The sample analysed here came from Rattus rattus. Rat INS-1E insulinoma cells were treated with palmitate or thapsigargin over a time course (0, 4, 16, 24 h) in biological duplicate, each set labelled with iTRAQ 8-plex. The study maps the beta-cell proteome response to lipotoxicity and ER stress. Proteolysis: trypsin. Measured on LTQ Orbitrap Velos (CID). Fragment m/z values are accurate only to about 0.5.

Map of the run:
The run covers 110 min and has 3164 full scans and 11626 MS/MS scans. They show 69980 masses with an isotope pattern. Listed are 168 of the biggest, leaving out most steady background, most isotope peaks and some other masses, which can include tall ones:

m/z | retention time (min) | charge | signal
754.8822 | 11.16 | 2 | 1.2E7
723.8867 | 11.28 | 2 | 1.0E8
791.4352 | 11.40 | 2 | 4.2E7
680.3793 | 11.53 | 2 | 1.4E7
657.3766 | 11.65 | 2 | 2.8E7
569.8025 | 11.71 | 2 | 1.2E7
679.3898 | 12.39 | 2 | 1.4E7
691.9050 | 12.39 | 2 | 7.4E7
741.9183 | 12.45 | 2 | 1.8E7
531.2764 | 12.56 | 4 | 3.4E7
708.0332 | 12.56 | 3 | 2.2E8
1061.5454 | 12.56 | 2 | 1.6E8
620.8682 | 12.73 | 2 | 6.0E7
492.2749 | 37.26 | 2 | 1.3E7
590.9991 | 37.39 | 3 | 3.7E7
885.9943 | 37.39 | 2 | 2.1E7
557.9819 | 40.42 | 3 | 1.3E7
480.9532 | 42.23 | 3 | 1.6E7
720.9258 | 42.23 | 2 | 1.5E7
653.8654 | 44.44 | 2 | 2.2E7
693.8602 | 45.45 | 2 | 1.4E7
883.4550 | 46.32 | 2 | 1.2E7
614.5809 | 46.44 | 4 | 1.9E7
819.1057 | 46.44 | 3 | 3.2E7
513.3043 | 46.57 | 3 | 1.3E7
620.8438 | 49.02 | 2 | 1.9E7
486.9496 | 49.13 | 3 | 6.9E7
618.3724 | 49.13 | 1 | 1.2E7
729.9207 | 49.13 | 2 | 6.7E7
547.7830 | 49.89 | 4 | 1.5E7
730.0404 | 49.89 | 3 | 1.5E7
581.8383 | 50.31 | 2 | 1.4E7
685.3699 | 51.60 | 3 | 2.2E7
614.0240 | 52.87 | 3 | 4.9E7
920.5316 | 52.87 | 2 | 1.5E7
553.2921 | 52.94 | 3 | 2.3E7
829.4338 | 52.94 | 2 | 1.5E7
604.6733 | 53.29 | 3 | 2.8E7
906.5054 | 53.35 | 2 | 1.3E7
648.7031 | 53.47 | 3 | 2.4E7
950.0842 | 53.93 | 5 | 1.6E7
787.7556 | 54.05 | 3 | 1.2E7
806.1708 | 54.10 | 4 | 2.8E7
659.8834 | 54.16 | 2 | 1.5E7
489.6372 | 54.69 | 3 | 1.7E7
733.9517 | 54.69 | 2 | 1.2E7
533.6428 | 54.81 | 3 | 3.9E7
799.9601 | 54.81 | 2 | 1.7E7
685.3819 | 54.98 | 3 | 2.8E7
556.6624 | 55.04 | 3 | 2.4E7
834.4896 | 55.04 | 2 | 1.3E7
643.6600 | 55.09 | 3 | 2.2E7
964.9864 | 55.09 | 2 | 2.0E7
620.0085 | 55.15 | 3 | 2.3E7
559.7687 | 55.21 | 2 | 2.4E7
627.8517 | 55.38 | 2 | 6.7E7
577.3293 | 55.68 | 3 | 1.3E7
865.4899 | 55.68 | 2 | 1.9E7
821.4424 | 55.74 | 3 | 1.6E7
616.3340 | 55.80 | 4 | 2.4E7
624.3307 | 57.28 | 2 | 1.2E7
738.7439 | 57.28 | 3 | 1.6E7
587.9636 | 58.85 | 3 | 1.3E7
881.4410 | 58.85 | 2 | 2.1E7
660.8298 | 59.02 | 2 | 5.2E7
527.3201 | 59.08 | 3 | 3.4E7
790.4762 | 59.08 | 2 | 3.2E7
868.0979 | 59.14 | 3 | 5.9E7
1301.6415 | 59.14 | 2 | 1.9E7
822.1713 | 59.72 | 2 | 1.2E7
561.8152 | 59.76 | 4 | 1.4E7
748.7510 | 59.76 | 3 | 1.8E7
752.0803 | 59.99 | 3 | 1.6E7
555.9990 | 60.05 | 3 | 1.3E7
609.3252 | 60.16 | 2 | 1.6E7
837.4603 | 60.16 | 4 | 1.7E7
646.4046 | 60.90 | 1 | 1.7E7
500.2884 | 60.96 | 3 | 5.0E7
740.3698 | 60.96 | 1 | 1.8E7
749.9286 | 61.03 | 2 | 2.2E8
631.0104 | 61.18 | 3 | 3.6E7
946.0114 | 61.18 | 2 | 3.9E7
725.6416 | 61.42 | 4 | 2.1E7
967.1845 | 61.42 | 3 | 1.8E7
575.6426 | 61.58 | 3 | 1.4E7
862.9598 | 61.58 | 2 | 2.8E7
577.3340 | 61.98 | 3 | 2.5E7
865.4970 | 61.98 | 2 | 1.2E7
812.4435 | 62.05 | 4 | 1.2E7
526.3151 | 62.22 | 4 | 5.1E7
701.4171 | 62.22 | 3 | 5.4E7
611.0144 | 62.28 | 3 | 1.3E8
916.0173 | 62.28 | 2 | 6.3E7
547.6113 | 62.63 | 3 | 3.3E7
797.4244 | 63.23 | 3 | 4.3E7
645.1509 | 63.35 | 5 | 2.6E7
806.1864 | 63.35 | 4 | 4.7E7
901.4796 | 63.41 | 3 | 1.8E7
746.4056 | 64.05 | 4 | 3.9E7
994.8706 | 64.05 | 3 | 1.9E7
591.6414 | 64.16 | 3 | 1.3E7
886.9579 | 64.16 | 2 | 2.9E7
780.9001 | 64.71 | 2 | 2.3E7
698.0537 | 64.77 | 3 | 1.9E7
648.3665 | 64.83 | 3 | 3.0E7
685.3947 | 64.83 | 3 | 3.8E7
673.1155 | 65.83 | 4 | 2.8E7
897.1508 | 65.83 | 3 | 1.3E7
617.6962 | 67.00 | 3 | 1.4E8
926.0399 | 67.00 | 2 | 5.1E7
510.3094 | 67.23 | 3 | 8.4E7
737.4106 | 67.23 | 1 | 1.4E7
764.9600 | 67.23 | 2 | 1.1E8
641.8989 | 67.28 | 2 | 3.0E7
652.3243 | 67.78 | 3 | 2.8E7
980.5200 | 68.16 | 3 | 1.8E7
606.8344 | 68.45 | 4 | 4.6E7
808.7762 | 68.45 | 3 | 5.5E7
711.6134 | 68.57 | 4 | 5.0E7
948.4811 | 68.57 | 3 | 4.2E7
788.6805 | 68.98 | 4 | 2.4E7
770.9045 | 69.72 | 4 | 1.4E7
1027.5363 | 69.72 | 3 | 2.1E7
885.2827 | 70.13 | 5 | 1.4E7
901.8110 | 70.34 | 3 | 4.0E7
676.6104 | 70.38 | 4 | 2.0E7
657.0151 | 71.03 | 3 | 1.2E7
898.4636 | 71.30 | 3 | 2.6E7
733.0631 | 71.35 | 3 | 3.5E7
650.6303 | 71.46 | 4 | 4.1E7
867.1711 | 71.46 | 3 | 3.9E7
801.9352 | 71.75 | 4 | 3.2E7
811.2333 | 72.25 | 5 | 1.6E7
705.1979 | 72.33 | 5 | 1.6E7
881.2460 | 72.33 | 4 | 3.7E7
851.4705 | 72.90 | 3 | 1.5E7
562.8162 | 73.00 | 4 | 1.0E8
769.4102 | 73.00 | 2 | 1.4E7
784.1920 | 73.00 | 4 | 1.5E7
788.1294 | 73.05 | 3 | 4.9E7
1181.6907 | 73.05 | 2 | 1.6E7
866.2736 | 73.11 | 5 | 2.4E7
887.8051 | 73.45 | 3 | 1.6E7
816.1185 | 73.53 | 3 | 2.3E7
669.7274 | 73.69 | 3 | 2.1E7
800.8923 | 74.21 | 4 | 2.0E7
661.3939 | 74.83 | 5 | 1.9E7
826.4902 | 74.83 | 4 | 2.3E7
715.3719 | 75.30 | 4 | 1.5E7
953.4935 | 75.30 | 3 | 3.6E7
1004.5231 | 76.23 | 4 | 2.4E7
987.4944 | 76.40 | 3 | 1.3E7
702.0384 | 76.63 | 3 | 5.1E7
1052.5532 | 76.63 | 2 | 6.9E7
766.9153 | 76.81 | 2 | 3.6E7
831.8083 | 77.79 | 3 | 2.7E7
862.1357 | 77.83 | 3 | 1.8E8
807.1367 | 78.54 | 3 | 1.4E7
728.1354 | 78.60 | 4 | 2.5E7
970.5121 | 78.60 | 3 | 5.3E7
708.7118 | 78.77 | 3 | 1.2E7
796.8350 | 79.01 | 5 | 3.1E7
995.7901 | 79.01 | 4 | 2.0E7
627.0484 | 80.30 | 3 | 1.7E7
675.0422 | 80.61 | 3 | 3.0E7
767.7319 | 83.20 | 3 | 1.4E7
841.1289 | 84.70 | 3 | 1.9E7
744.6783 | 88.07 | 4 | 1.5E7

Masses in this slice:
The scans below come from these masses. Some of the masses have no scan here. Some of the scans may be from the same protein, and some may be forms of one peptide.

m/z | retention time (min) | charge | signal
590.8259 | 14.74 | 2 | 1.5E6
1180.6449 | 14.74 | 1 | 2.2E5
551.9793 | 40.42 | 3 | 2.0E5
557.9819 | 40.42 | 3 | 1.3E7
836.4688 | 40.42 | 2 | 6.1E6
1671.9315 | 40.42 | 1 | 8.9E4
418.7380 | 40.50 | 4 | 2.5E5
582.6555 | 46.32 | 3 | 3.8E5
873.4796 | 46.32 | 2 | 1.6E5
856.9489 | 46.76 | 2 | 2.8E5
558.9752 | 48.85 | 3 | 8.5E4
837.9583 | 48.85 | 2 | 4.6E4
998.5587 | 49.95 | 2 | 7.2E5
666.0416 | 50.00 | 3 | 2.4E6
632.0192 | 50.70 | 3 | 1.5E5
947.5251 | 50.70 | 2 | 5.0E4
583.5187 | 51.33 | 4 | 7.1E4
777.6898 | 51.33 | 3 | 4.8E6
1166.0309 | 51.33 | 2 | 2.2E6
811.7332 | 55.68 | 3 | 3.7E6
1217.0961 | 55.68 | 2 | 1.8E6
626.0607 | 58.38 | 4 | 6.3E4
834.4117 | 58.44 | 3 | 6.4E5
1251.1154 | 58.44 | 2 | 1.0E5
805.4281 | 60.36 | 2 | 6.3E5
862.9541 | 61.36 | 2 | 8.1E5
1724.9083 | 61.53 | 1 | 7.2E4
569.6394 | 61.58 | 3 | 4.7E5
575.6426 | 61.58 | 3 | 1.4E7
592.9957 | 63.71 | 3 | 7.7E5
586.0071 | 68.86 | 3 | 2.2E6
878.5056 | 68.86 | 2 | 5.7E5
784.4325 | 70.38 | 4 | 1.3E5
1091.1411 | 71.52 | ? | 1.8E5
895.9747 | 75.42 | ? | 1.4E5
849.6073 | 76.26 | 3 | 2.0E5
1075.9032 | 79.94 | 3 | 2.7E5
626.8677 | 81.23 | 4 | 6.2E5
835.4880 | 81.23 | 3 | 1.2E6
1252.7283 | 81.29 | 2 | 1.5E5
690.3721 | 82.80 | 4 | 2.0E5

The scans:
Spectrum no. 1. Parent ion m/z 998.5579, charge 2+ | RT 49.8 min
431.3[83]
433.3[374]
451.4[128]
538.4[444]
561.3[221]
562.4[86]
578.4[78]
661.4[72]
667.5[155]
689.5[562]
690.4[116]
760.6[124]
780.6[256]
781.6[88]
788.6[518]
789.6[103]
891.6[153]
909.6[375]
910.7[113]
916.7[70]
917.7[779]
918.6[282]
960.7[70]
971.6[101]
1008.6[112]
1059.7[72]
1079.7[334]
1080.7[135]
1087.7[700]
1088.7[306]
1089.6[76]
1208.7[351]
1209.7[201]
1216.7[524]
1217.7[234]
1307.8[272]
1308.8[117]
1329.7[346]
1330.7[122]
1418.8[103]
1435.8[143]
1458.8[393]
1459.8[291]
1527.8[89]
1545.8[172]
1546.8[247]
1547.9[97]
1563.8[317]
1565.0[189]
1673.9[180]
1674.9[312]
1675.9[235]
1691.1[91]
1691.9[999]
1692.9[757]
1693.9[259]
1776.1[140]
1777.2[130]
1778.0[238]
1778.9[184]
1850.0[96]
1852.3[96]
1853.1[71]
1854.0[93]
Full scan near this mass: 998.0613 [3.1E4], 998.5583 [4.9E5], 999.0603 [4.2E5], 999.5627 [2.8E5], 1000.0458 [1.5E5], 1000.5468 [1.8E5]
What each peak is:
451.4: y1 +K(itraq8)
538.4: y2 +S
667.5: y3 +E
780.6: y4 +L
909.6: y5 +E
1008.6: y6 +V
1079.7: y7 +A
1208.7: y8 +E
1307.8: y9 +V
1435.8: y10 +Q
1563.8: y11 +Q
433.3: b1 +(itraq8)-Q
561.3: b2 +Q
689.5: b3 +Q
788.6: b4 +V
917.7: b5 +E
1087.7: b7 +AV
1216.7: b8 +E
1329.7: b9 +L
1458.8: b10 +E
1545.8: b11 +S
891.6: y5-H2O
1418.8: y10-NH3
1546.8: y11-NH3
971.6: b6-NH3
1527.8: b11-H2O
661.4: a3
760.6: a4
960.7: a6
1059.7: a7
562.4: b2 iso1
690.4: b3 iso1
781.6: y4 iso1
789.6: b4 iso1
910.7: y5 iso1
918.6: b5 iso1
1080.7: y7 iso1
1088.7: b7 iso1
1209.7: y8 iso1
1217.7: b8 iso1
1308.8: y9 iso1
1330.7: b9 iso1
1459.8: b10 iso1
1547.9: y11-NH3 iso1
1565.0: y11 iso1
Leading candidate: (itraq8)-QQQVEAVELESK(itraq8) (0.99)
Source protein: Kinectin 1 (Ktn1, A0A8I6A4W2, Rattus norvegicus)

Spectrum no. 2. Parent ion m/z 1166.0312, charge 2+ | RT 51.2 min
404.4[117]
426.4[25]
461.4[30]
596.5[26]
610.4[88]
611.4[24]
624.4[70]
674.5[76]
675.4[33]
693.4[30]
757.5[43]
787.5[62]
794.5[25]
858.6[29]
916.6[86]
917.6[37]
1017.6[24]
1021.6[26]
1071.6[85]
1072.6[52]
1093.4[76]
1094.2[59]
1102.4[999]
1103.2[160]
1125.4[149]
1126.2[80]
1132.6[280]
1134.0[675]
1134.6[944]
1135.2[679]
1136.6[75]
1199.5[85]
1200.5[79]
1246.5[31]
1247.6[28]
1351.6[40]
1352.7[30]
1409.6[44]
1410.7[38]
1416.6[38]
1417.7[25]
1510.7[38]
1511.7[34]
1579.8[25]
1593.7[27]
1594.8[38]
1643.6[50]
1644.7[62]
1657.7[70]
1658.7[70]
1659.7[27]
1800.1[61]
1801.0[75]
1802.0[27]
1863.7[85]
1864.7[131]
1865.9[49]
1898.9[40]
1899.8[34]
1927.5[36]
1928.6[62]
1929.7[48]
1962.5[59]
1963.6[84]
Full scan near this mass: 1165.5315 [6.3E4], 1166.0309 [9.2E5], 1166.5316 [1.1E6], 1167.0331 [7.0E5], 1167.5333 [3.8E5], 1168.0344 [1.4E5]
What each peak is:
674.5: y6
1199.5: y10
404.4: b1 +(itraq8)-V
461.4: b2 +G
624.4: b3 +Y
787.5: b4 +Y
916.6: b5 +E
1017.6: b6 +T
1132.6: b7 +D
1246.5: b8 +N
1409.6: b9 +Y
1510.7: b10 +T
1657.7: b11 +M(ox)
596.5: a3
675.4: y6 iso1
917.6: b5 iso1
1200.5: y10 iso1
1247.6: b8 iso1
1410.7: b9 iso1
1511.7: b10 iso1
1658.7: b11 iso1
Leading candidate: (itraq8)-VGYYETDNYTM(ox)PSPAM(ox)R (0.90)
Source protein: Fatty-acid amide hydrolase 1 (Faah, P97612, Rattus norvegicus)

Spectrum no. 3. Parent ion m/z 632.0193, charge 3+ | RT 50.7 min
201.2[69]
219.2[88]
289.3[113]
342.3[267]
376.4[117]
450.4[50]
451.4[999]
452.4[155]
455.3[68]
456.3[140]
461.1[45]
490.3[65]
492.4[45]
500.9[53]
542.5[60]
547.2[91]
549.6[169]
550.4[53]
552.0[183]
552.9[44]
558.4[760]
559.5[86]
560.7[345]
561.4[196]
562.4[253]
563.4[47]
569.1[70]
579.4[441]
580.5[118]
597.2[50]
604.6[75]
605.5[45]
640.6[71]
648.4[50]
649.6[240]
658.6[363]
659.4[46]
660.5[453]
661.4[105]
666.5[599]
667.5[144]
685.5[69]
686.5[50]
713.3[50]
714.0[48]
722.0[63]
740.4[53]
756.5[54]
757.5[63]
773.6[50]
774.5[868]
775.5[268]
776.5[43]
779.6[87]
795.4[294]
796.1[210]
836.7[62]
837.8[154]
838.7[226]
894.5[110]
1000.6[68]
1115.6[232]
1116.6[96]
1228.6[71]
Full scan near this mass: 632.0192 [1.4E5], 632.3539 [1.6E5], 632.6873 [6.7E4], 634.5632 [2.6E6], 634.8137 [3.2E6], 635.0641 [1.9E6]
What each peak is:
451.4: y1 +K(itraq8)
579.4: y2 +Q
666.5: y3 +S
779.6: y4 +L
894.5: y5 +D
560.7: y7^2 +PE
376.4: b1 +(itraq8)-A
490.3: b2 +N
547.2: b3 +G
660.5: b4 +I
774.5: b5 +N
1000.6: b7 +PE
500.9: b7^2
1115.6: b8 +D
558.4: b8^2
1228.6: b9 +L
658.6: b10^2 +S
562.4: y2-NH3
648.4: y3-H2O
552.0: y7-H2O^2
756.5: b5-H2O
757.5: b5-NH3
549.6: b8-H2O^2
649.6: b10-H2O^2
452.4: y1 iso1
563.4: y2-NH3 iso1
580.5: y2 iso1
661.4: b4 iso1
667.5: y3 iso1
775.5: b5 iso1
1116.6: b8 iso1
Leading candidate: (itraq8)-ANGINPEDLSQK(itraq8) (0.99)
Source protein: Amyloid-beta A4 precursor protein-binding family A member 1 (Apba1, O35430, Rattus norvegicus) (or a close relative)

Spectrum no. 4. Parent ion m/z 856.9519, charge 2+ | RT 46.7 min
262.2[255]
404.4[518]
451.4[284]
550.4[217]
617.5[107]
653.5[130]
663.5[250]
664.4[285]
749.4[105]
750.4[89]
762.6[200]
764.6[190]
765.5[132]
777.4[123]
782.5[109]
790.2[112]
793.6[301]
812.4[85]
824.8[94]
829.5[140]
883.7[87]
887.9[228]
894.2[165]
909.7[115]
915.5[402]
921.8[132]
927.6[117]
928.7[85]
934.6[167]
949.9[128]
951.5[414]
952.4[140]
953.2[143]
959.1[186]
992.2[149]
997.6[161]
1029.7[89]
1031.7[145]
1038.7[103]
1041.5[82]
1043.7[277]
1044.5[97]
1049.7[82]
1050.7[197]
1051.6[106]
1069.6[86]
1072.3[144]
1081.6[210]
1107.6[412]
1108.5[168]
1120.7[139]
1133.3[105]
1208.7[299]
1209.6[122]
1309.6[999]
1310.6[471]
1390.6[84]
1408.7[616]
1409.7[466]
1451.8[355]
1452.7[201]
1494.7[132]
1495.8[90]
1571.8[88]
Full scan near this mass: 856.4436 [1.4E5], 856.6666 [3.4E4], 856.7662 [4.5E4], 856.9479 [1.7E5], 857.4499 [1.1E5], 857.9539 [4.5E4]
What each peak is:
262.2: y2 +SR
664.4: y6
777.4: y7 +I
951.5: y9 +SS
1050.7: y10 +V
1107.6: y11 +G
1208.7: y12 +T
1309.6: y13 +T
404.4: b1 +(itraq8)-V
663.5: b4 +TTG
762.6: b5 +V
1049.7: b8 +SSI
1120.7: b9 +A
1451.8: b12 +SED
1031.7: b8-H2O
952.4: y9 iso1
1051.6: y10 iso1
1108.5: y11 iso1
1209.6: y12 iso1
1310.6: y13 iso1
1452.7: b12 iso1
Leading candidate: (itraq8)-VTTGVSSIASEDSR (0.99)
Source protein: Teneurin-2 (Tenm2, Q9R1K2, Rattus norvegicus)

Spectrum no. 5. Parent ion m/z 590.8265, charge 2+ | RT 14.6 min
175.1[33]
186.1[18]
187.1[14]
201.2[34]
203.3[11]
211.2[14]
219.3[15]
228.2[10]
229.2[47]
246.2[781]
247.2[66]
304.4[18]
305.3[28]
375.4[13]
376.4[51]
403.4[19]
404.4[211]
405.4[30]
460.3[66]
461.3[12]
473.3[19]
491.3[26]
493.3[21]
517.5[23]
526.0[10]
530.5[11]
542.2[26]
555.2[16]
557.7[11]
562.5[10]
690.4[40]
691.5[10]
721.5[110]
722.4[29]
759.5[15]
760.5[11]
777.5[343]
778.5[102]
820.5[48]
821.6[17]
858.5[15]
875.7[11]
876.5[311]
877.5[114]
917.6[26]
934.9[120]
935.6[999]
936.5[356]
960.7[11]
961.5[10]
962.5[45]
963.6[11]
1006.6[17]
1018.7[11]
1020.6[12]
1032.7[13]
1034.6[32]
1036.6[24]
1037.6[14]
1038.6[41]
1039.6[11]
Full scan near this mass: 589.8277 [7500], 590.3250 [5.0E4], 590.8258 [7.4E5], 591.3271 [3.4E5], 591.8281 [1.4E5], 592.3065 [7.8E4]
What each peak is:
175.1: y1 +R
246.2: y2 +A
460.3: y4 +VD
690.4: y6 +TE
777.5: y7 +S
404.4: b1 +(itraq8)-V
491.3: b2 +S
721.5: b4 +TE
820.5: b5 +V
935.6: b6 +D
229.2: y2-NH3
917.6: b6-H2O
376.4: a1
405.4: b1 iso1
461.3: y4 iso1
691.5: y6 iso1
722.4: b4 iso1
778.5: y7 iso1
821.6: b5 iso1
936.5: b6 iso1
Leading candidate: (itraq8)-VSTEVDAR (0.98)
Source protein: Transaldolase (Taldo1, Q9EQS0, Rattus norvegicus)

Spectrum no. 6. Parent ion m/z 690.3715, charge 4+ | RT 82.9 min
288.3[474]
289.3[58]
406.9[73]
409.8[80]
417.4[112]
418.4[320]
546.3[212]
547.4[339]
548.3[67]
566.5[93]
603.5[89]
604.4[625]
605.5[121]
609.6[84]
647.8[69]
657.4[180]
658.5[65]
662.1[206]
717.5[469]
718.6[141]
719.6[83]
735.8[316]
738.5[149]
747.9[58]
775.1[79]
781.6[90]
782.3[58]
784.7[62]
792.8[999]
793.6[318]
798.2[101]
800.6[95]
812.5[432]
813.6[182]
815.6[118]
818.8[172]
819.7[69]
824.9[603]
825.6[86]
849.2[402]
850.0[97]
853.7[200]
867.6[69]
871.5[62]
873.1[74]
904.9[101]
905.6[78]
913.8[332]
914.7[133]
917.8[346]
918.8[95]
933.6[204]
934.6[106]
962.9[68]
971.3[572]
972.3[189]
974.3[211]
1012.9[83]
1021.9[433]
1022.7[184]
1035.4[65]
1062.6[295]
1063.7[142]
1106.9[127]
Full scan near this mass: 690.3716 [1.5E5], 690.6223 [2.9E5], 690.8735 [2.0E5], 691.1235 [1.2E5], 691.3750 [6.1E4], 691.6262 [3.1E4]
What each peak is:
288.3: y2 +IR
417.4: y3 +E
546.3: y4 +E
812.5: y6 +HE
406.9: y6^2
662.1: y10^2
735.8: y11^2 +F
792.8: y12^2 +N
849.2: y13^2 +I
566.5: y13^3
913.8: y14^2 +E
609.6: y14^3
971.3: y15^2 +D
647.8: y15^3
1021.9: y16^2 +T
1106.9: y18^2 +GL
418.4: b1 +(itraq8)-L
547.4: b2 +E
604.4: b3 +G
717.5: b4 +L
933.6: b6 +TD
1062.6: b7 +E
853.7: b12^2
917.8: b13^2 +Q
974.3: b14^2 +I
657.4: y5-H2O
800.6: b5-H2O
905.6: a6
738.5: b16^3 or y18^3
548.3: b2 iso1
605.5: b3 iso1
718.6: b4 iso1
813.6: y6 iso1
934.6: b6 iso1
1063.7: b7 iso1
Leading candidate: (itraq8)-LEGLTDEINFLRQIHEEEIR (0.99)
Source protein: Keratin, type II cytoskeletal 8 (Krt8, Q10758, Rattus norvegicus) (or a close relative)

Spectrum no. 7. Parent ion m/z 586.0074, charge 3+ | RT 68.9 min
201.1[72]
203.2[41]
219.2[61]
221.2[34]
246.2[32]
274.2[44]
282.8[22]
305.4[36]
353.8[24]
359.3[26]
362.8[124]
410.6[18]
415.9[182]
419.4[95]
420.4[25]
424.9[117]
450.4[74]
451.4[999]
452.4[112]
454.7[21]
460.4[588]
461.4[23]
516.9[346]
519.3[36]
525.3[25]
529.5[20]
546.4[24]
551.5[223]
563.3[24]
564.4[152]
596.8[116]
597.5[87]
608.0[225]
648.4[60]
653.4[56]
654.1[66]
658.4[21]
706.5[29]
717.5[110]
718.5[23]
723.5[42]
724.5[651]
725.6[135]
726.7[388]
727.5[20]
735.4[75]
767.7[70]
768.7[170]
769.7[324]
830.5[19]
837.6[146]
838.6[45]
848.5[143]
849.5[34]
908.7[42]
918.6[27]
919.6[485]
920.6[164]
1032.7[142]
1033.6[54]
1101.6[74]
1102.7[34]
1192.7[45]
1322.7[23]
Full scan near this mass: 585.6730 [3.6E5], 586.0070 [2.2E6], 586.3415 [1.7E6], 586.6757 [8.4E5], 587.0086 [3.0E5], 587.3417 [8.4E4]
What each peak is:
451.4: y1 +K(itraq8)
564.4: y2 +L
282.8: y2^2
724.5: y3 +C(cam)
362.8: y3^2
837.6: y4 +L
419.4: y4^2
908.7: y5 +A
519.3: b2 +(itraq8)-DV
648.4: b3 +E
735.4: b4 +S
848.5: b5 +L
424.9: b5^2
919.6: b6 +A
460.4: b6^2
1032.7: b7 +L
516.9: b7^2
1192.7: b8 +C(cam)
596.8: b8^2
653.4: b9^2 +L
706.5: y3-H2O
717.5: b4-H2O
830.5: b5-H2O
415.9: b5-H2O^2
452.4: y1 iso1
718.5: b4-H2O iso1
725.6: y3 iso1
838.6: y4 iso1
849.5: b5 iso1
920.6: b6 iso1
1033.6: b7 iso1
Leading candidate: (itraq8)-DVESLALC(cam)LK(itraq8) (0.99)
Source protein: Fatty-acid amide hydrolase 1 (Faah, P97612, Rattus norvegicus)

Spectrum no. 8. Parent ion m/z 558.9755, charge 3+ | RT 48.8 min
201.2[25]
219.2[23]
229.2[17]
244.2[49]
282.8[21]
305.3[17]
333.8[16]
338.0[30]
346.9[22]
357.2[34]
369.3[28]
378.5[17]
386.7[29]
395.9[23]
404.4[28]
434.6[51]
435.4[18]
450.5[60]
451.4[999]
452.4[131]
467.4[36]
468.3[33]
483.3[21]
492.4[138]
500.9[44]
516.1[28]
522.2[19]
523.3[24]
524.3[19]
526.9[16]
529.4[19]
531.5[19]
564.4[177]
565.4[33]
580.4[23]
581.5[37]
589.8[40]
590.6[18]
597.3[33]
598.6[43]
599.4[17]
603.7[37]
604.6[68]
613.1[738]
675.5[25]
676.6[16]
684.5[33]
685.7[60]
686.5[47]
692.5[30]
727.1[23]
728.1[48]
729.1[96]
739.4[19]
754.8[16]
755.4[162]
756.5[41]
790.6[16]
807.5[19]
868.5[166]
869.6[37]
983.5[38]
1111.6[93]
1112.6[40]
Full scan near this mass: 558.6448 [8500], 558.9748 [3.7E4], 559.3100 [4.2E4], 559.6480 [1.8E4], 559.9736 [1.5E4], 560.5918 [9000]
What each peak is:
451.4: y1 +K(itraq8)
564.4: y2 +L
282.8: y2^2
692.5: y3 +Q
346.9: y3^2
807.5: y4 +D
404.4: y4^2
597.3: b2 +(itraq8)-M(diox)E
755.4: b4 +SA
868.5: b5 +L
983.5: b6 +D
492.4: b6^2
1111.6: b7 +Q
613.1: b8^2 +L
675.5: y3-NH3
483.3: b6-H2O^2
452.4: y1 iso1
565.4: y2 iso1
756.5: b4 iso1
869.6: b5 iso1
1112.6: b7 iso1
Leading candidate: (itraq8)-M(diox)ESALDQLK(itraq8) (0.90)
Source protein: Transaldolase (Taldo1, Q9EQS0, Rattus norvegicus)

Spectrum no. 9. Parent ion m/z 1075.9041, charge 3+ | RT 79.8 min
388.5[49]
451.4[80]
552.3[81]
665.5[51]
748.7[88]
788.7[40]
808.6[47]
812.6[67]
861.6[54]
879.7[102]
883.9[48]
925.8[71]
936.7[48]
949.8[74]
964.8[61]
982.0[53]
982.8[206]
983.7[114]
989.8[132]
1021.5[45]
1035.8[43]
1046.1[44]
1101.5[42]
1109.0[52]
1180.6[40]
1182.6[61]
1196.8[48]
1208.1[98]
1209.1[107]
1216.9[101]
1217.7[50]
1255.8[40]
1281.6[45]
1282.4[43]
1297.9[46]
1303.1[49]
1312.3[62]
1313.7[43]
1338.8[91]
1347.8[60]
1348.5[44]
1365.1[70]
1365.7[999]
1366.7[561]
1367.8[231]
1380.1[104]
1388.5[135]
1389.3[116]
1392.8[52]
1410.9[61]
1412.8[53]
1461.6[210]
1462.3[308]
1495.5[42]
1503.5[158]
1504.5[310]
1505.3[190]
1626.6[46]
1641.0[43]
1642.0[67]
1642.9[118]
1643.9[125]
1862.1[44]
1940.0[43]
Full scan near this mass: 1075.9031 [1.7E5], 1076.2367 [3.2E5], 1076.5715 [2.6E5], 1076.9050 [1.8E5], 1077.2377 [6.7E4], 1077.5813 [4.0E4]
What each peak is:
451.4: y1 +K(itraq8)
552.3: y2 +T
812.6: y4 +M(ox)L
925.8: y5 +I
982.8: y6 +G
1216.9: y8 +YA
1410.9: y23^2
1365.7: b10
1388.5: b23^2
964.8: y6-H2O
1347.8: b10-H2O
983.7: y6 iso1
1217.7: y8 iso1
1366.7: b10 iso1
Leading candidate: (itraq8)-TVDGM(ox)QQEGVPYTGILYAGIM(ox)LTK(itraq8) (0.90)
Source protein: Trifunctional purine biosynthetic protein adenosine-3 (Gart, A6JLG8, Rattus norvegicus)

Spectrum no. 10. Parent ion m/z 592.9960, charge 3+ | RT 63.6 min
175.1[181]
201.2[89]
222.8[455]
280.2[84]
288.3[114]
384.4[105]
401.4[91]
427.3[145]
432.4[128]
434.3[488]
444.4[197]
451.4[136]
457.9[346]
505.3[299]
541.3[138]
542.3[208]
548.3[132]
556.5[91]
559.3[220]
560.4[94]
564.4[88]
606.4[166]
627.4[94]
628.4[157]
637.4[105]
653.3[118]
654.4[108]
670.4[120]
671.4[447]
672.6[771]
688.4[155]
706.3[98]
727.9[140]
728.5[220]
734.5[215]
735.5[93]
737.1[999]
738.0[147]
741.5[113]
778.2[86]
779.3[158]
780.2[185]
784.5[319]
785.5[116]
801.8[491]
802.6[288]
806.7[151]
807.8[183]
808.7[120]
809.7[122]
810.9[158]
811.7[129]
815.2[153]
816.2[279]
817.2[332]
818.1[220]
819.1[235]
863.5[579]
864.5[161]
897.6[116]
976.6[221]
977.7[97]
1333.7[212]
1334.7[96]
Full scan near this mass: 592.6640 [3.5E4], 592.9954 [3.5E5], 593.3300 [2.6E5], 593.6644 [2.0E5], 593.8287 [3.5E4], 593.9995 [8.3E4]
What each peak is:
175.1: y1 +R
444.4: y3 +LR
222.8: y3^2
559.3: y4 +D
280.2: y4^2
688.4: y5 +E
401.4: y6^2 +I
457.9: y7^2 +L
672.6: y11^2
434.3: b1 +(itraq8)-E
505.3: b2 +A
606.4: b3 +T
734.5: b4 +Q
863.5: b5 +E
976.6: b6 +L
1333.7: b9 +IED
801.8: b11^2 +LR
427.3: y3-NH3
542.3: y4-NH3
670.4: y5-H2O
671.4: y5-NH3
897.6: y7-NH3
560.4: y4 iso1
735.5: b4 iso1
864.5: b5 iso1
977.7: b6 iso1
1334.7: b9 iso1
Leading candidate: (itraq8)-EATQELIEDLRR (0.99)
Source protein: Rab11 family-interacting protein 4 (Rab11fip4, D3ZHE5, Rattus norvegicus)

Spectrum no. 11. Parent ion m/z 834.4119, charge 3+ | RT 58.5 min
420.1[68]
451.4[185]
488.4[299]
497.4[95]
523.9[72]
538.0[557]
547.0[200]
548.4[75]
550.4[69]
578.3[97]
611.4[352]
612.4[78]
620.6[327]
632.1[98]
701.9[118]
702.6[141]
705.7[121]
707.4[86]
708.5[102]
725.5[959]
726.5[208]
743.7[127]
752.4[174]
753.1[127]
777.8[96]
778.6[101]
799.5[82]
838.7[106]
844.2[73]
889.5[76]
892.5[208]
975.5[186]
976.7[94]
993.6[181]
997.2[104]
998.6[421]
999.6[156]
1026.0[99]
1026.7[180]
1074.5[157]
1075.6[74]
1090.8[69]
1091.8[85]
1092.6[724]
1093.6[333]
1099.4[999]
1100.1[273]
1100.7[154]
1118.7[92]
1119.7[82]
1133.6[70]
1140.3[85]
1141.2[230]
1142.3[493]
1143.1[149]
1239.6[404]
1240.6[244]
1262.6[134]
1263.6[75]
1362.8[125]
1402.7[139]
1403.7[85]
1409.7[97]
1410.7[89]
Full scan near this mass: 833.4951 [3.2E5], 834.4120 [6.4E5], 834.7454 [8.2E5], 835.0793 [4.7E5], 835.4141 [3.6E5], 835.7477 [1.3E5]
What each peak is:
451.4: y1 +K(itraq8)
611.4: y2 +C(cam)
725.5: y3 +N
838.7: y4 +I
420.1: y4^2
998.6: y5 +C(cam)
1262.6: y7 +YT
632.1: y7^2
1409.7: y8 +F
705.7: y8^2
578.3: b3 +(itraq8)-SAD
707.4: b4 +E
892.5: b6 +GQ
993.6: b7 +T
1092.6: b8 +V
547.0: b8^2
1239.6: b9 +F
620.6: b9^2
1402.7: b10 +Y
701.9: b10^2
752.4: b11^2 +T
1026.0: b15^2
708.5: y3-NH3
975.5: b7-H2O
538.0: b8-H2O^2
612.4: y2 iso1
726.5: y3 iso1
976.7: b7-H2O iso1
999.6: y5 iso1
1093.6: b8 iso1
1240.6: b9 iso1
1263.6: y7 iso1
1403.7: b10 iso1
1410.7: y8 iso1
Leading candidate: (itraq8)-SADEGQTVFYTC(cam)INC(cam)K(itraq8) (0.99)
Source protein: DNA-directed RNA polymerase I subunit RPA12 (Polr1h, Q6MFY5, Rattus norvegicus)

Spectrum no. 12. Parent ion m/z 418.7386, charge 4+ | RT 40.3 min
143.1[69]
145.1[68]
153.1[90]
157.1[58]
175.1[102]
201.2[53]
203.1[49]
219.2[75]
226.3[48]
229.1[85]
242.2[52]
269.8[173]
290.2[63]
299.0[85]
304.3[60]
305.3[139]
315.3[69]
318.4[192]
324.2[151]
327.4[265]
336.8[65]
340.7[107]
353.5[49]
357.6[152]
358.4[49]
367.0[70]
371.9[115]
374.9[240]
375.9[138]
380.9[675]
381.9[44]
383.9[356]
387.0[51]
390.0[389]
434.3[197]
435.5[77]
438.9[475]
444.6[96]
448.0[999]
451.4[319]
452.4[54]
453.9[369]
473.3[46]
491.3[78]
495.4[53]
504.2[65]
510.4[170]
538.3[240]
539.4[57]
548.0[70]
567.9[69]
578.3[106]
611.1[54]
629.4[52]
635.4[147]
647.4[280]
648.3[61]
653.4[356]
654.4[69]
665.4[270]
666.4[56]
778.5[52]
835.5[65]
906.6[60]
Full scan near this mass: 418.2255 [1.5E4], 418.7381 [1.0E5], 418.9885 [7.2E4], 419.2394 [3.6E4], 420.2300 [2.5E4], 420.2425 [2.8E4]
What each peak is:
451.4: y1 +K(itraq8)
226.3: y1^2
538.3: y2 +S
269.8: y2^2
653.4: y3 +D
327.4: y3^2
383.9: y4^2 +I
448.0: y6^2 +GA
504.2: y7^2 +I
548.0: y8^2 +S
434.3: b1 +(itraq8)-E
491.3: b2 +G
578.3: b3 +S
665.4: b4 +S
778.5: b5 +I
390.0: b5^2
835.5: b6 +G
906.6: b7 +A
453.9: b7^2
510.4: b8^2 +I
567.9: b9^2 +D
635.4: y3-H2O
438.9: y6-H2O^2
473.3: b2-H2O
647.4: b4-H2O
380.9: b5-H2O^2
452.4: y1 iso1
539.4: y2 iso1
648.3: b4-H2O iso1
654.4: y3 iso1
666.4: b4 iso1
Leading candidate: (itraq8)-EGSSIGAIDSK(itraq8) (0.99)
Source protein: Citrate synthase, mitochondrial (Cs, Q8VHF5, Rattus norvegicus)

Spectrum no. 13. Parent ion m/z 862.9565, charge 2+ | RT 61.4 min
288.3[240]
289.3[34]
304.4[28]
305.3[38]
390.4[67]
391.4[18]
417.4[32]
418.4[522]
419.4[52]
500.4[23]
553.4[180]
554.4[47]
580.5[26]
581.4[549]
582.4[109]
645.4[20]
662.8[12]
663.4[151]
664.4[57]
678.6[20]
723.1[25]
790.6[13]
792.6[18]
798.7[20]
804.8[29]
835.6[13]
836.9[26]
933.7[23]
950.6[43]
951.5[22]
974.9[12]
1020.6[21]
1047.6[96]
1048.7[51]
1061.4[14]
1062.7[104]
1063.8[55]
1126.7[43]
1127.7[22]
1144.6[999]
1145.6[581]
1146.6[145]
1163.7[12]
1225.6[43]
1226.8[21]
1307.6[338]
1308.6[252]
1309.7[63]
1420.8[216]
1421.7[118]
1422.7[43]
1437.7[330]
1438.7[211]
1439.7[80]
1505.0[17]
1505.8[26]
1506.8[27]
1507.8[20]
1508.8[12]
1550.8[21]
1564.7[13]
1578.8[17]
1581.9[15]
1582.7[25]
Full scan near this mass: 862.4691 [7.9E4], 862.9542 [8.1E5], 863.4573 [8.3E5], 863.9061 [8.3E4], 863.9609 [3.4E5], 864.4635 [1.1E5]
What each peak is:
288.3: y2 +LR
500.4: y4 +PD
663.4: y5 +Y
950.6: y8 +SAE
1047.6: y9 +P
1144.6: y10 +P
1307.6: y11 +Y
418.4: b1 +(itraq8)-L
581.4: b2 +Y
678.6: b3 +P
933.7: b6 +PSA
1062.7: b7 +E
1225.6: b8 +Y
1437.7: b10 +PD
1550.8: b11 +L
645.4: y5-H2O
1126.7: y10-H2O
1420.8: b10-NH3
390.4: a1
553.4: a2
419.4: b1 iso1
582.4: b2 iso1
664.4: y5 iso1
951.5: y8 iso1
1048.7: y9 iso1
1063.8: b7 iso1
1145.6: y10 iso1
1226.8: b8 iso1
1308.6: y11 iso1
1421.7: b10-NH3 iso1
1438.7: b10 iso1
Leading candidate: (itraq8)-LYPPSAEYPDLR (0.99)
Source protein: Creatine kinase U-type, mitochondrial (Ckmt1, P25809, Rattus norvegicus)

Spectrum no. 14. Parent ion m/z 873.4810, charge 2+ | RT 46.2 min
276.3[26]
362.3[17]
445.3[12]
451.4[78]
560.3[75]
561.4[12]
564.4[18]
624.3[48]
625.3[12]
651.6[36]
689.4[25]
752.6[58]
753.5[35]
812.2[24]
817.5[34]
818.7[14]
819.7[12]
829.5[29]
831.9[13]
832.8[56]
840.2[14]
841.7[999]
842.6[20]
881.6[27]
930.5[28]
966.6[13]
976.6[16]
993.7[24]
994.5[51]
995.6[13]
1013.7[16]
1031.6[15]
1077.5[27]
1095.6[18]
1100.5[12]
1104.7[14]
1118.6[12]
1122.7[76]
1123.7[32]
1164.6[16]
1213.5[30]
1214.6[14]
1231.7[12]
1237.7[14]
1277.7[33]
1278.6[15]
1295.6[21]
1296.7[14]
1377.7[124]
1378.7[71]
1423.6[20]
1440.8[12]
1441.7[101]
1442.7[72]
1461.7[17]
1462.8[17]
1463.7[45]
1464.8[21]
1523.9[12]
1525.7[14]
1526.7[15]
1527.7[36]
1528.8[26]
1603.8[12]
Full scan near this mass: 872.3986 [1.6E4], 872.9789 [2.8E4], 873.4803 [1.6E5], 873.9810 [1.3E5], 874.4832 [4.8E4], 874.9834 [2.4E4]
What each peak is:
451.4: y1 +K(itraq8)
564.4: y2 +L
651.6: y3 +S
752.6: y4 +T
993.7: y6 +QL
1122.7: y7 +E
624.3: b3 +(itraq8)-GM(ox)D
881.6: b5 +EQ
994.5: b6 +L
1095.6: b7 +T
1295.6: b9 +SL
1077.5: b7-H2O
1277.7: b9-H2O
625.3: b3 iso1
995.6: b6 iso1
1123.7: y7 iso1
1296.7: b9 iso1
Leading candidate: (itraq8)-GM(ox)DEQLTSLK(itraq8) (0.99)
Source protein: Utrophin (Utrn, G3V7L1, Rattus norvegicus)

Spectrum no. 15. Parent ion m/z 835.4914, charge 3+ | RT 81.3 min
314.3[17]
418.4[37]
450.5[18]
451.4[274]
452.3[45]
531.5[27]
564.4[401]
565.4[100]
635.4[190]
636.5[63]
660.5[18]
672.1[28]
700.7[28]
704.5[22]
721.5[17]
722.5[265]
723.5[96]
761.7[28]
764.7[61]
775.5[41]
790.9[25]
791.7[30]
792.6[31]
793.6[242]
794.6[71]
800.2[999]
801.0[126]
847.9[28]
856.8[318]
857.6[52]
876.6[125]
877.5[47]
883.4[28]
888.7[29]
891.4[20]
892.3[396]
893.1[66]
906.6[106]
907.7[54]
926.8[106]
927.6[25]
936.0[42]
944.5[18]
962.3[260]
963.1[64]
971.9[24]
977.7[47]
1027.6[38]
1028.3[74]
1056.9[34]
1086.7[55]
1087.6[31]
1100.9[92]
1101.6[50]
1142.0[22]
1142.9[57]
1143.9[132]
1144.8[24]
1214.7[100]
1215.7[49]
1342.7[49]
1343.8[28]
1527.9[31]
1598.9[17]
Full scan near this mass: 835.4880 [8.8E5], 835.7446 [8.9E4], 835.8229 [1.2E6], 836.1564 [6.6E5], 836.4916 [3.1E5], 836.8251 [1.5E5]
What each peak is:
451.4: y1 +K(itraq8)
564.4: y2 +L
635.4: y3 +A
722.5: y4 +S
793.6: y5 +A
906.6: y6 +L
977.7: y7 +A
418.4: b1 +(itraq8)-I
531.5: b2 +L
660.5: b3 +E
876.6: b5 +TD
1086.7: b7 +PL
1214.7: b8 +Q
1342.7: b9 +Q
672.1: b9^2
1527.9: b11 +GQ
1598.9: b12 +A
800.2: b12^2
856.8: b13^2 +L
892.3: b14^2 +A
1027.6: b17^2 +SAL
704.5: y4-H2O
775.5: y5-H2O
926.8: b15-H2O^2
962.3: b16-H2O^2
452.3: y1 iso1
565.4: y2 iso1
636.5: y3 iso1
723.5: y4 iso1
794.6: y5 iso1
877.5: b5 iso1
907.7: y6 iso1
1215.7: b8 iso1
1343.8: b9 iso1
Leading candidate: (itraq8)-ILETDPLQQGQALASALK(itraq8) (0.99)
Source protein: G protein nucleolar 3 like (Gnl3l, D3ZMZ9, Rattus norvegicus)

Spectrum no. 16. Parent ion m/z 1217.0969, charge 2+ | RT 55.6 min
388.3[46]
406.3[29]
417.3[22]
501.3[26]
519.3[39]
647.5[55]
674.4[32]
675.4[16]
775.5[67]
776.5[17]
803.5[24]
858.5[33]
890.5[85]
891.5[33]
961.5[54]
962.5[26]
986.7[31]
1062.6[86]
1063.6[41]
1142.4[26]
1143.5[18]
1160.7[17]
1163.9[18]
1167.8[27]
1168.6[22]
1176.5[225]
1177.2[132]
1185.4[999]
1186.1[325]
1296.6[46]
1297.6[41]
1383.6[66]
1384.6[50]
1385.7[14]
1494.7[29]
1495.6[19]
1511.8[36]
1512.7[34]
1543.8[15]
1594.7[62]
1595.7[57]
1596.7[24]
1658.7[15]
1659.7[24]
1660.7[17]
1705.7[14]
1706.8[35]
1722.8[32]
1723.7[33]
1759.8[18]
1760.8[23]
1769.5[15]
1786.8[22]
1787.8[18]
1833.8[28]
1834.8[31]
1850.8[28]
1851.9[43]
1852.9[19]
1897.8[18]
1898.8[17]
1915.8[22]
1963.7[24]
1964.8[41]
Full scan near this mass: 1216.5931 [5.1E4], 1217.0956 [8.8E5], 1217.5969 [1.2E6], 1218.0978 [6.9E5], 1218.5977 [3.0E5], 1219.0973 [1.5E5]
What each peak is:
417.3: y3 +LER
674.4: y5 +QE
803.5: y6 +E
890.5: y7 +S
961.5: y8 +A
1062.6: y9 +T
1296.6: y11 +SF
1383.6: y12 +S
1511.8: y13 +Q
1786.8: y15 +QM(ox)
406.3: b1 +(itraq8)-T
519.3: b2 +I
647.5: b3 +Q
775.5: b4 +Q
1543.8: b11
1759.8: b13 +SE
1494.7: y13-NH3
1897.8: y16-NH3
501.3: b2-H2O
675.4: y5 iso1
776.5: b4 iso1
891.5: y7 iso1
962.5: y8 iso1
1063.6: y9 iso1
1297.6: y11 iso1
1384.6: y12 iso1
1495.6: y13-NH3 iso1
1512.7: y13 iso1
1760.8: b13 iso1
1787.8: y15 iso1
1898.8: y16-NH3 iso1
Leading candidate: (itraq8)-TIQQM(ox)QSSFTASEQELER (0.99)
Source protein: Kinectin 1 (Ktn1, A0A8I6A4W2, Rattus norvegicus)

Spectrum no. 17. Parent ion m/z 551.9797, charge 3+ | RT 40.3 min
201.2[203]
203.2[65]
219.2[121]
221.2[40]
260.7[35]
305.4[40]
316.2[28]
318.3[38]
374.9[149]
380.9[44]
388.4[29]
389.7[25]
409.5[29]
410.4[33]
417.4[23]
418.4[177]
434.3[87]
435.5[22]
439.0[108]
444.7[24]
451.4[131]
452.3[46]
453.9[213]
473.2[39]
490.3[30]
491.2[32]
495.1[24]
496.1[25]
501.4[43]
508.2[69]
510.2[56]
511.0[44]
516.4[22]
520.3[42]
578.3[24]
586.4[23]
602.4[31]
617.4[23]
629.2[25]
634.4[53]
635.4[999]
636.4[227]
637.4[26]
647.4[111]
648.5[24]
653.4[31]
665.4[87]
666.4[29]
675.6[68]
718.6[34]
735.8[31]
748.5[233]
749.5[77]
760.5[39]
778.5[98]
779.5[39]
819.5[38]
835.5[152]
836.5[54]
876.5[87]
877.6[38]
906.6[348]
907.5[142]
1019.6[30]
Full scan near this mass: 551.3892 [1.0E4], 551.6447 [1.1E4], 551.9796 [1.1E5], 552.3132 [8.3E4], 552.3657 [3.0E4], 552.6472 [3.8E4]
Against scan 12, the neutral mass is about 18.01 Da lighter. Shared peaks include scan 12's b1, b3, b4, b5, b6, b7, b7^2 and y1. Moved by the same mass, divided by the ion's charge: that scan's y2 to 520.3, y3 to 635.4, y3^2 to 318.3, y4^2 to 374.9, y6^2 to 439.0.
What each peak is:
451.4: y1 +K(itraq8)
520.3: y2 +S(-h2o)
635.4: y3 +D
318.3: y3^2
748.5: y4 +I
374.9: y4^2
819.5: y5 +A
410.4: y5^2
876.5: y6 +G
439.0: y6^2
434.3: b1 +(itraq8)-E
578.3: b3 +GS
665.4: b4 +S
778.5: b5 +I
835.5: b6 +G
418.4: b6^2
906.6: b7 +A
453.9: b7^2
1019.6: b8 +I
617.4: y3-H2O
647.4: b4-H2O
760.5: b5-H2O
435.5: b1 iso1
452.3: y1 iso1
636.4: y3 iso1
648.5: b4-H2O iso1
666.4: b4 iso1
749.5: y4 iso1
779.5: b5 iso1
836.5: b6 iso1
877.6: y6 iso1
907.5: b7 iso1
Leading candidate: (itraq8)-EGSSIGAIDS(-h2o)K(itraq8) (0.85); or (itraq8)-EGSSIGAID(-h2o)SK(itraq8) (0.05)
Localization is not certain.
Source protein: Citrate synthase, mitochondrial (Cs, Q8VHF5, Rattus norvegicus)

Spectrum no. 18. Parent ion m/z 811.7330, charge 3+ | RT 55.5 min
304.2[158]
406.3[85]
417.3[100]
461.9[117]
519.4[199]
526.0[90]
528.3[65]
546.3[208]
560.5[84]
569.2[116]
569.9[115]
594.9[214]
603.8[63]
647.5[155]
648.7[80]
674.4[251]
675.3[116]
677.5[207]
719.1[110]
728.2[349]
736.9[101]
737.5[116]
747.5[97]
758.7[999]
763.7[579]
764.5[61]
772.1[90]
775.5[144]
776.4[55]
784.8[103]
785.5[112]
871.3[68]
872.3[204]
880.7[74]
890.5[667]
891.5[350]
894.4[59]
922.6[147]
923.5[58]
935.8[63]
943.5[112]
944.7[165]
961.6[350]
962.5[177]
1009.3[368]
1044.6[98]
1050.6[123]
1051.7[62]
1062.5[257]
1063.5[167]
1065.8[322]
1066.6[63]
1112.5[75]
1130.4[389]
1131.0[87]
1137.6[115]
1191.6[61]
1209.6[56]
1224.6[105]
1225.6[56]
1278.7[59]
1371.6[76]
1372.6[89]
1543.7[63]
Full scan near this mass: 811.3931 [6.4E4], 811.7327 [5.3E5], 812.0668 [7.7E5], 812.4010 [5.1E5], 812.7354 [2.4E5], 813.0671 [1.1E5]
The same neutral mass as scan 16, at another charge and at about the same time. The peaks in common include that scan's b3, b4, b11, y3, y5, y7, y8 and y9.
What each peak is:
304.2: y2 +ER
417.3: y3 +L
546.3: y4 +E
674.4: y5 +Q
890.5: y7 +SE
961.6: y8 +A
1062.5: y9 +T
1209.6: y10 +F
406.3: b1 +(itraq8)-T
519.4: b2 +I
647.5: b3 +Q
775.5: b4 +Q
922.6: b5 +M(ox)
461.9: b5^2
1050.6: b6 +Q
526.0: b6^2
1137.6: b7 +S
1224.6: b8 +S
1371.6: b9 +F
736.9: b10^2 +T
1543.7: b11 +A
880.7: b13^2 +SE
944.7: b14^2 +Q
1009.3: b15^2 +E
1065.8: b16^2 +L
1130.4: b17^2 +E
528.3: y4-H2O
785.5: y6-H2O
943.5: y8-H2O
1044.6: y9-H2O
1191.6: y10-H2O
1278.7: y11-H2O
677.5: b9-H2O^2
728.2: b10-H2O^2
763.7: b11-H2O^2
871.3: b13-H2O^2
747.5: y13-H2O^2 or a4
648.7: b3 iso1
675.3: y5 iso1
776.4: b4 iso1
891.5: y7 iso1
923.5: b5 iso1
962.5: y8 iso1
1051.7: b6 iso1
1063.5: y9 iso1
1225.6: b8 iso1
Leading candidate: (itraq8)-TIQQM(ox)QSSFTASEQELER (0.99)
Source protein: Kinectin 1 (Ktn1, A0A8I6A4W2, Rattus norvegicus)

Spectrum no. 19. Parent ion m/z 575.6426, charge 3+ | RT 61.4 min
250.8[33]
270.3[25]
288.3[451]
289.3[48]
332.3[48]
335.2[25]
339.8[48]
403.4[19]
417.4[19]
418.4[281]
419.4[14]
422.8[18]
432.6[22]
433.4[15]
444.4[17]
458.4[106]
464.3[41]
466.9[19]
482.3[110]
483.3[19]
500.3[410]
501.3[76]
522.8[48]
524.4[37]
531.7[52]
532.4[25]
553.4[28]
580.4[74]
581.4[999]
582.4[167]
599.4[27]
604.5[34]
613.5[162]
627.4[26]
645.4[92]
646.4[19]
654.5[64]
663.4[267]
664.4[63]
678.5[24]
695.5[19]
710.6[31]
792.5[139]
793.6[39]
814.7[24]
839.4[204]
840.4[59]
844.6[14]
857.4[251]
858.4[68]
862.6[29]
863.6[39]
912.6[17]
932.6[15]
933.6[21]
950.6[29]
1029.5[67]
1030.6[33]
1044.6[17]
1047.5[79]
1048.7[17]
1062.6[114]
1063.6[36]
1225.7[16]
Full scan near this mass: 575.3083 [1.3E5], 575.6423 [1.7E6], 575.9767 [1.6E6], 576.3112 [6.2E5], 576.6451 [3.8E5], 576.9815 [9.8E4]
Same neutral mass as scan 13, in a different charge state and at about the same time. Recurring here: that scan's b6, b7, b8, y2, y4, y5, y8 and y9.
What each peak is:
288.3: y2 +LR
500.3: y4 +PD
250.8: y4^2
663.4: y5 +Y
332.3: y5^2
792.5: y6 +E
863.6: y7 +A
950.6: y8 +S
1047.5: y9 +P
524.4: y9^2
654.5: y11^2 +YP
418.4: b1 +(itraq8)-L
581.4: b2 +Y
678.5: b3 +P
862.6: b5 +PS
933.6: b6 +A
1062.6: b7 +E
1225.7: b8 +Y
613.5: b8^2
270.3: y2-H2O
482.3: y4-H2O
1029.5: y9-H2O
458.4: b6-H2O^2
522.8: b7-H2O^2
604.5: b8-H2O^2
710.6: b10-H2O^2
553.4: a2
645.4: y5-H2O or y11-H2O^2
419.4: b1 iso1
483.3: y4-H2O iso1
501.3: y4 iso1
582.4: b2 iso1
664.4: y5 iso1
793.6: y6 iso1
1048.7: y9 iso1
1063.6: b7 iso1
Leading candidate: (itraq8)-LYPPSAEYPDLR (0.99)
Source protein: Creatine kinase U-type, mitochondrial (Ckmt1, P25809, Rattus norvegicus)

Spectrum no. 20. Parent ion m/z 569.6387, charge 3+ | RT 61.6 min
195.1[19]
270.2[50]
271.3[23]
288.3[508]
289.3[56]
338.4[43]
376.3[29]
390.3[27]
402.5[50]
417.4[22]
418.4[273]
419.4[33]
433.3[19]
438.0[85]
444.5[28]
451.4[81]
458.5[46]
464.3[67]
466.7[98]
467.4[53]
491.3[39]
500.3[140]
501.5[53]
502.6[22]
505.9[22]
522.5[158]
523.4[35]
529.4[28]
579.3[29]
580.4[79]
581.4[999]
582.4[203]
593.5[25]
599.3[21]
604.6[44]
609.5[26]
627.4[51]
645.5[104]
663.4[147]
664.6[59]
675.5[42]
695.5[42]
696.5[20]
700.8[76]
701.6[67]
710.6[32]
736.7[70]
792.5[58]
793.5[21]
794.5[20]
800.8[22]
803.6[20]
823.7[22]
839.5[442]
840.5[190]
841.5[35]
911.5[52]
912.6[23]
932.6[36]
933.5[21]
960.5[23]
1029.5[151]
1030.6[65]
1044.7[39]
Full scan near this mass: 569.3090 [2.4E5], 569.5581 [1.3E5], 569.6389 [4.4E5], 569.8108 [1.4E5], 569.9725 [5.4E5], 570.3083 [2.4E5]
Compared with scan 13, this peptide measures about 18.00 Da lighter. The peaks in common include scan 13's b1, b2, y2, y4 and y5. Moved by the same mass: that scan's b7 to 1044.7, y8 to 932.6, y9 to 1029.5.
What each peak is:
288.3: y2 +LR
500.3: y4 +PD
663.4: y5 +Y
792.5: y6 +E
932.6: y8 +S(-h2o)A
466.7: y8^2
1029.5: y9 +P
645.5: y11^2 +YP
418.4: b1 +(itraq8)-L
581.4: b2 +Y
1044.7: b7
710.6: b10^2 +YPD
270.2: y2-H2O
390.3: a1
419.4: b1 iso1
501.5: y4 iso1
582.4: b2 iso1
664.6: y5 iso1
793.5: y6 iso1
933.5: y8 iso1
1030.6: y9 iso1
Leading candidate: (itraq8)-LYPPS(-h2o)AEYPDLR (0.55); or (itraq8)-LYPPSAE(-h2o)YPDLR (0.30)
Localization is not certain.
Source protein: Creatine kinase U-type, mitochondrial (Ckmt1, P25809, Rattus norvegicus)

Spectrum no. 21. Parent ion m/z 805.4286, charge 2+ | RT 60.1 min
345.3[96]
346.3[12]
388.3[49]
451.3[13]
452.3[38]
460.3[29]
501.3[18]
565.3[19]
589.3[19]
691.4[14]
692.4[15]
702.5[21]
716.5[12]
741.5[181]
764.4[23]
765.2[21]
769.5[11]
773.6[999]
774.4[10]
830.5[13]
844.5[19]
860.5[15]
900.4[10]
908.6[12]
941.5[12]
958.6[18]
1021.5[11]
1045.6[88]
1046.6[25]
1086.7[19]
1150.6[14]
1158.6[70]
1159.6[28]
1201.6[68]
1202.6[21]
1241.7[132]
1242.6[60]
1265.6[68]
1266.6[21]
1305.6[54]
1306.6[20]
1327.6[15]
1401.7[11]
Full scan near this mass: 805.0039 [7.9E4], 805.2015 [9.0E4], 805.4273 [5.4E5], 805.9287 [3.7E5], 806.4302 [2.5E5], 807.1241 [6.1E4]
What each peak is:
345.3: y3 +LGR
460.3: y4 +D
702.5: y6 +LE
1045.6: y9 +SQQ
1158.6: y10 +I
452.3: b1 +(itraq8)-M(ox)
1265.6: b8
1046.6: y9 iso1
1159.6: y10 iso1
1266.6: b8 iso1
Leading candidate: (itraq8)-M(ox)ISQQLEDLGR (0.99)
Source protein: Utrophin (Utrn, G3V7L1, Rattus norvegicus)

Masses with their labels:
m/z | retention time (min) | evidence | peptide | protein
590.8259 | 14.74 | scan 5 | (itraq8)-VSTEVDAR | Taldo1
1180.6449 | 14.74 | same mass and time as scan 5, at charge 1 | (itraq8)-VSTEVDAR | Taldo1
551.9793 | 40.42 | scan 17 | (itraq8)-EGSSIGAIDS(-h2o)K(itraq8) (site uncertain) | Cs
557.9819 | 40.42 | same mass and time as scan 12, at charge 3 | (itraq8)-EGSSIGAIDSK(itraq8) | Cs
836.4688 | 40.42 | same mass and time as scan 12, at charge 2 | (itraq8)-EGSSIGAIDSK(itraq8) | Cs
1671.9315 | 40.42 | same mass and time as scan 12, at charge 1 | (itraq8)-EGSSIGAIDSK(itraq8) | Cs
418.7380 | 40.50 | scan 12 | (itraq8)-EGSSIGAIDSK(itraq8) | Cs
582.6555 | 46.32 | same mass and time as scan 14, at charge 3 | (itraq8)-GM(ox)DEQLTSLK(itraq8) | Utrn
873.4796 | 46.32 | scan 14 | (itraq8)-GM(ox)DEQLTSLK(itraq8) | Utrn
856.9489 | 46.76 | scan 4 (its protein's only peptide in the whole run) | (itraq8)-VTTGVSSIASEDSR | Tenm2 (rests on one peptide)
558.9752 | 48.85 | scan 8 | (itraq8)-M(diox)ESALDQLK(itraq8) | Taldo1
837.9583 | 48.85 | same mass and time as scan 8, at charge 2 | (itraq8)-M(diox)ESALDQLK(itraq8) | Taldo1
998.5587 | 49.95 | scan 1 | (itraq8)-QQQVEAVELESK(itraq8) | Ktn1
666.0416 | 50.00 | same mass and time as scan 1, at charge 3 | (itraq8)-QQQVEAVELESK(itraq8) | Ktn1
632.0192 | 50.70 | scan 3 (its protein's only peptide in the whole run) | (itraq8)-ANGINPEDLSQK(itraq8) | Apba1 (or a close relative) (rests on one peptide)
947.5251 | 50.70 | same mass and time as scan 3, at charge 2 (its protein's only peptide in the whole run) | (itraq8)-ANGINPEDLSQK(itraq8) | Apba1 (or a close relative) (rests on one peptide)
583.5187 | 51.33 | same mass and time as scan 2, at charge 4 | (itraq8)-VGYYETDNYTM(ox)PSPAM(ox)R | Faah
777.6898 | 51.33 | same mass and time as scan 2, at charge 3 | (itraq8)-VGYYETDNYTM(ox)PSPAM(ox)R | Faah
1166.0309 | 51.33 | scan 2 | (itraq8)-VGYYETDNYTM(ox)PSPAM(ox)R | Faah
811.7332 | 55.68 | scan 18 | (itraq8)-TIQQM(ox)QSSFTASEQELER | Ktn1
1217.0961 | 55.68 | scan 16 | (itraq8)-TIQQM(ox)QSSFTASEQELER | Ktn1
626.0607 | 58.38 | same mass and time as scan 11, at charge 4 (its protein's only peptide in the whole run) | (itraq8)-SADEGQTVFYTC(cam)INC(cam)K(itraq8) | Polr1h (rests on one peptide)
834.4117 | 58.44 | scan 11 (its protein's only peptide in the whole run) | (itraq8)-SADEGQTVFYTC(cam)INC(cam)K(itraq8) | Polr1h (rests on one peptide)
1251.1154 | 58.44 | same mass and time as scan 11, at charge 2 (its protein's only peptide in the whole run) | (itraq8)-SADEGQTVFYTC(cam)INC(cam)K(itraq8) | Polr1h (rests on one peptide)
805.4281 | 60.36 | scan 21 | (itraq8)-M(ox)ISQQLEDLGR | Utrn
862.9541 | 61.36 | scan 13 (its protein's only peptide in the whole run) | (itraq8)-LYPPSAEYPDLR | Ckmt1 (rests on one peptide)
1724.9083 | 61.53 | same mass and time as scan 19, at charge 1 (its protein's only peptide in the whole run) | (itraq8)-LYPPSAEYPDLR | Ckmt1 (rests on one peptide)
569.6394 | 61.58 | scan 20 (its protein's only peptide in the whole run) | (itraq8)-LYPPS(-h2o)AEYPDLR (site uncertain) | Ckmt1 (rests on one peptide)
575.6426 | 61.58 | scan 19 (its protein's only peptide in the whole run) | (itraq8)-LYPPSAEYPDLR | Ckmt1 (rests on one peptide)
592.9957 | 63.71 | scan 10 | (itraq8)-EATQELIEDLRR | Rab11fip4
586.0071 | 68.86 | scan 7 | (itraq8)-DVESLALC(cam)LK(itraq8) | Faah
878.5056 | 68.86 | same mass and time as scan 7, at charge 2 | (itraq8)-DVESLALC(cam)LK(itraq8) | Faah
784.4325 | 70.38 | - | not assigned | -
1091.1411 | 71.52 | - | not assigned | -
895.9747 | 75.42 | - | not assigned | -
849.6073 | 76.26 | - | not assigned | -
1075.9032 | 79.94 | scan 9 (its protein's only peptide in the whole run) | (itraq8)-TVDGM(ox)QQEGVPYTGILYAGIM(ox)LTK(itraq8) | Gart (rests on one peptide)
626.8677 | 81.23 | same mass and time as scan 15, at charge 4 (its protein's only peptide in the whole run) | (itraq8)-ILETDPLQQGQALASALK(itraq8) | Gnl3l (rests on one peptide)
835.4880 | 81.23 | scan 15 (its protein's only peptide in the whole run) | (itraq8)-ILETDPLQQGQALASALK(itraq8) | Gnl3l (rests on one peptide)
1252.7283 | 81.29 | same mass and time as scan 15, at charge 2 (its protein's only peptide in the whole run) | (itraq8)-ILETDPLQQGQALASALK(itraq8) | Gnl3l (rests on one peptide)
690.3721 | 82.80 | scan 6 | (itraq8)-LEGLTDEINFLRQIHEEEIR | Krt8 (or a close relative)

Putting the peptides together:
- Scans 1, 16 and 18: 2 peptides of Kinectin 1 (Ktn1, A0A8I6A4W2, Rattus norvegicus). These scans cover residues 1036-1047 and 1148-1165 of its 1325 residues.
- Scans 2 and 7: 2 peptides of Fatty-acid amide hydrolase 1 (Faah, P97612, Rattus norvegicus). These scans cover residues 286-295 and 327-343 of its 579 residues.
- Scans 5 and 8: 2 peptides of Transaldolase (Taldo1, Q9EQS0, Rattus norvegicus). These scans cover residues 11-19 and 103-110 of its 337 residues.
- Scans 14 and 21: 2 peptides of Utrophin (Utrn, G3V7L1, Rattus norvegicus). These scans cover residues 782-792 and 1513-1522 of its 3419 residues.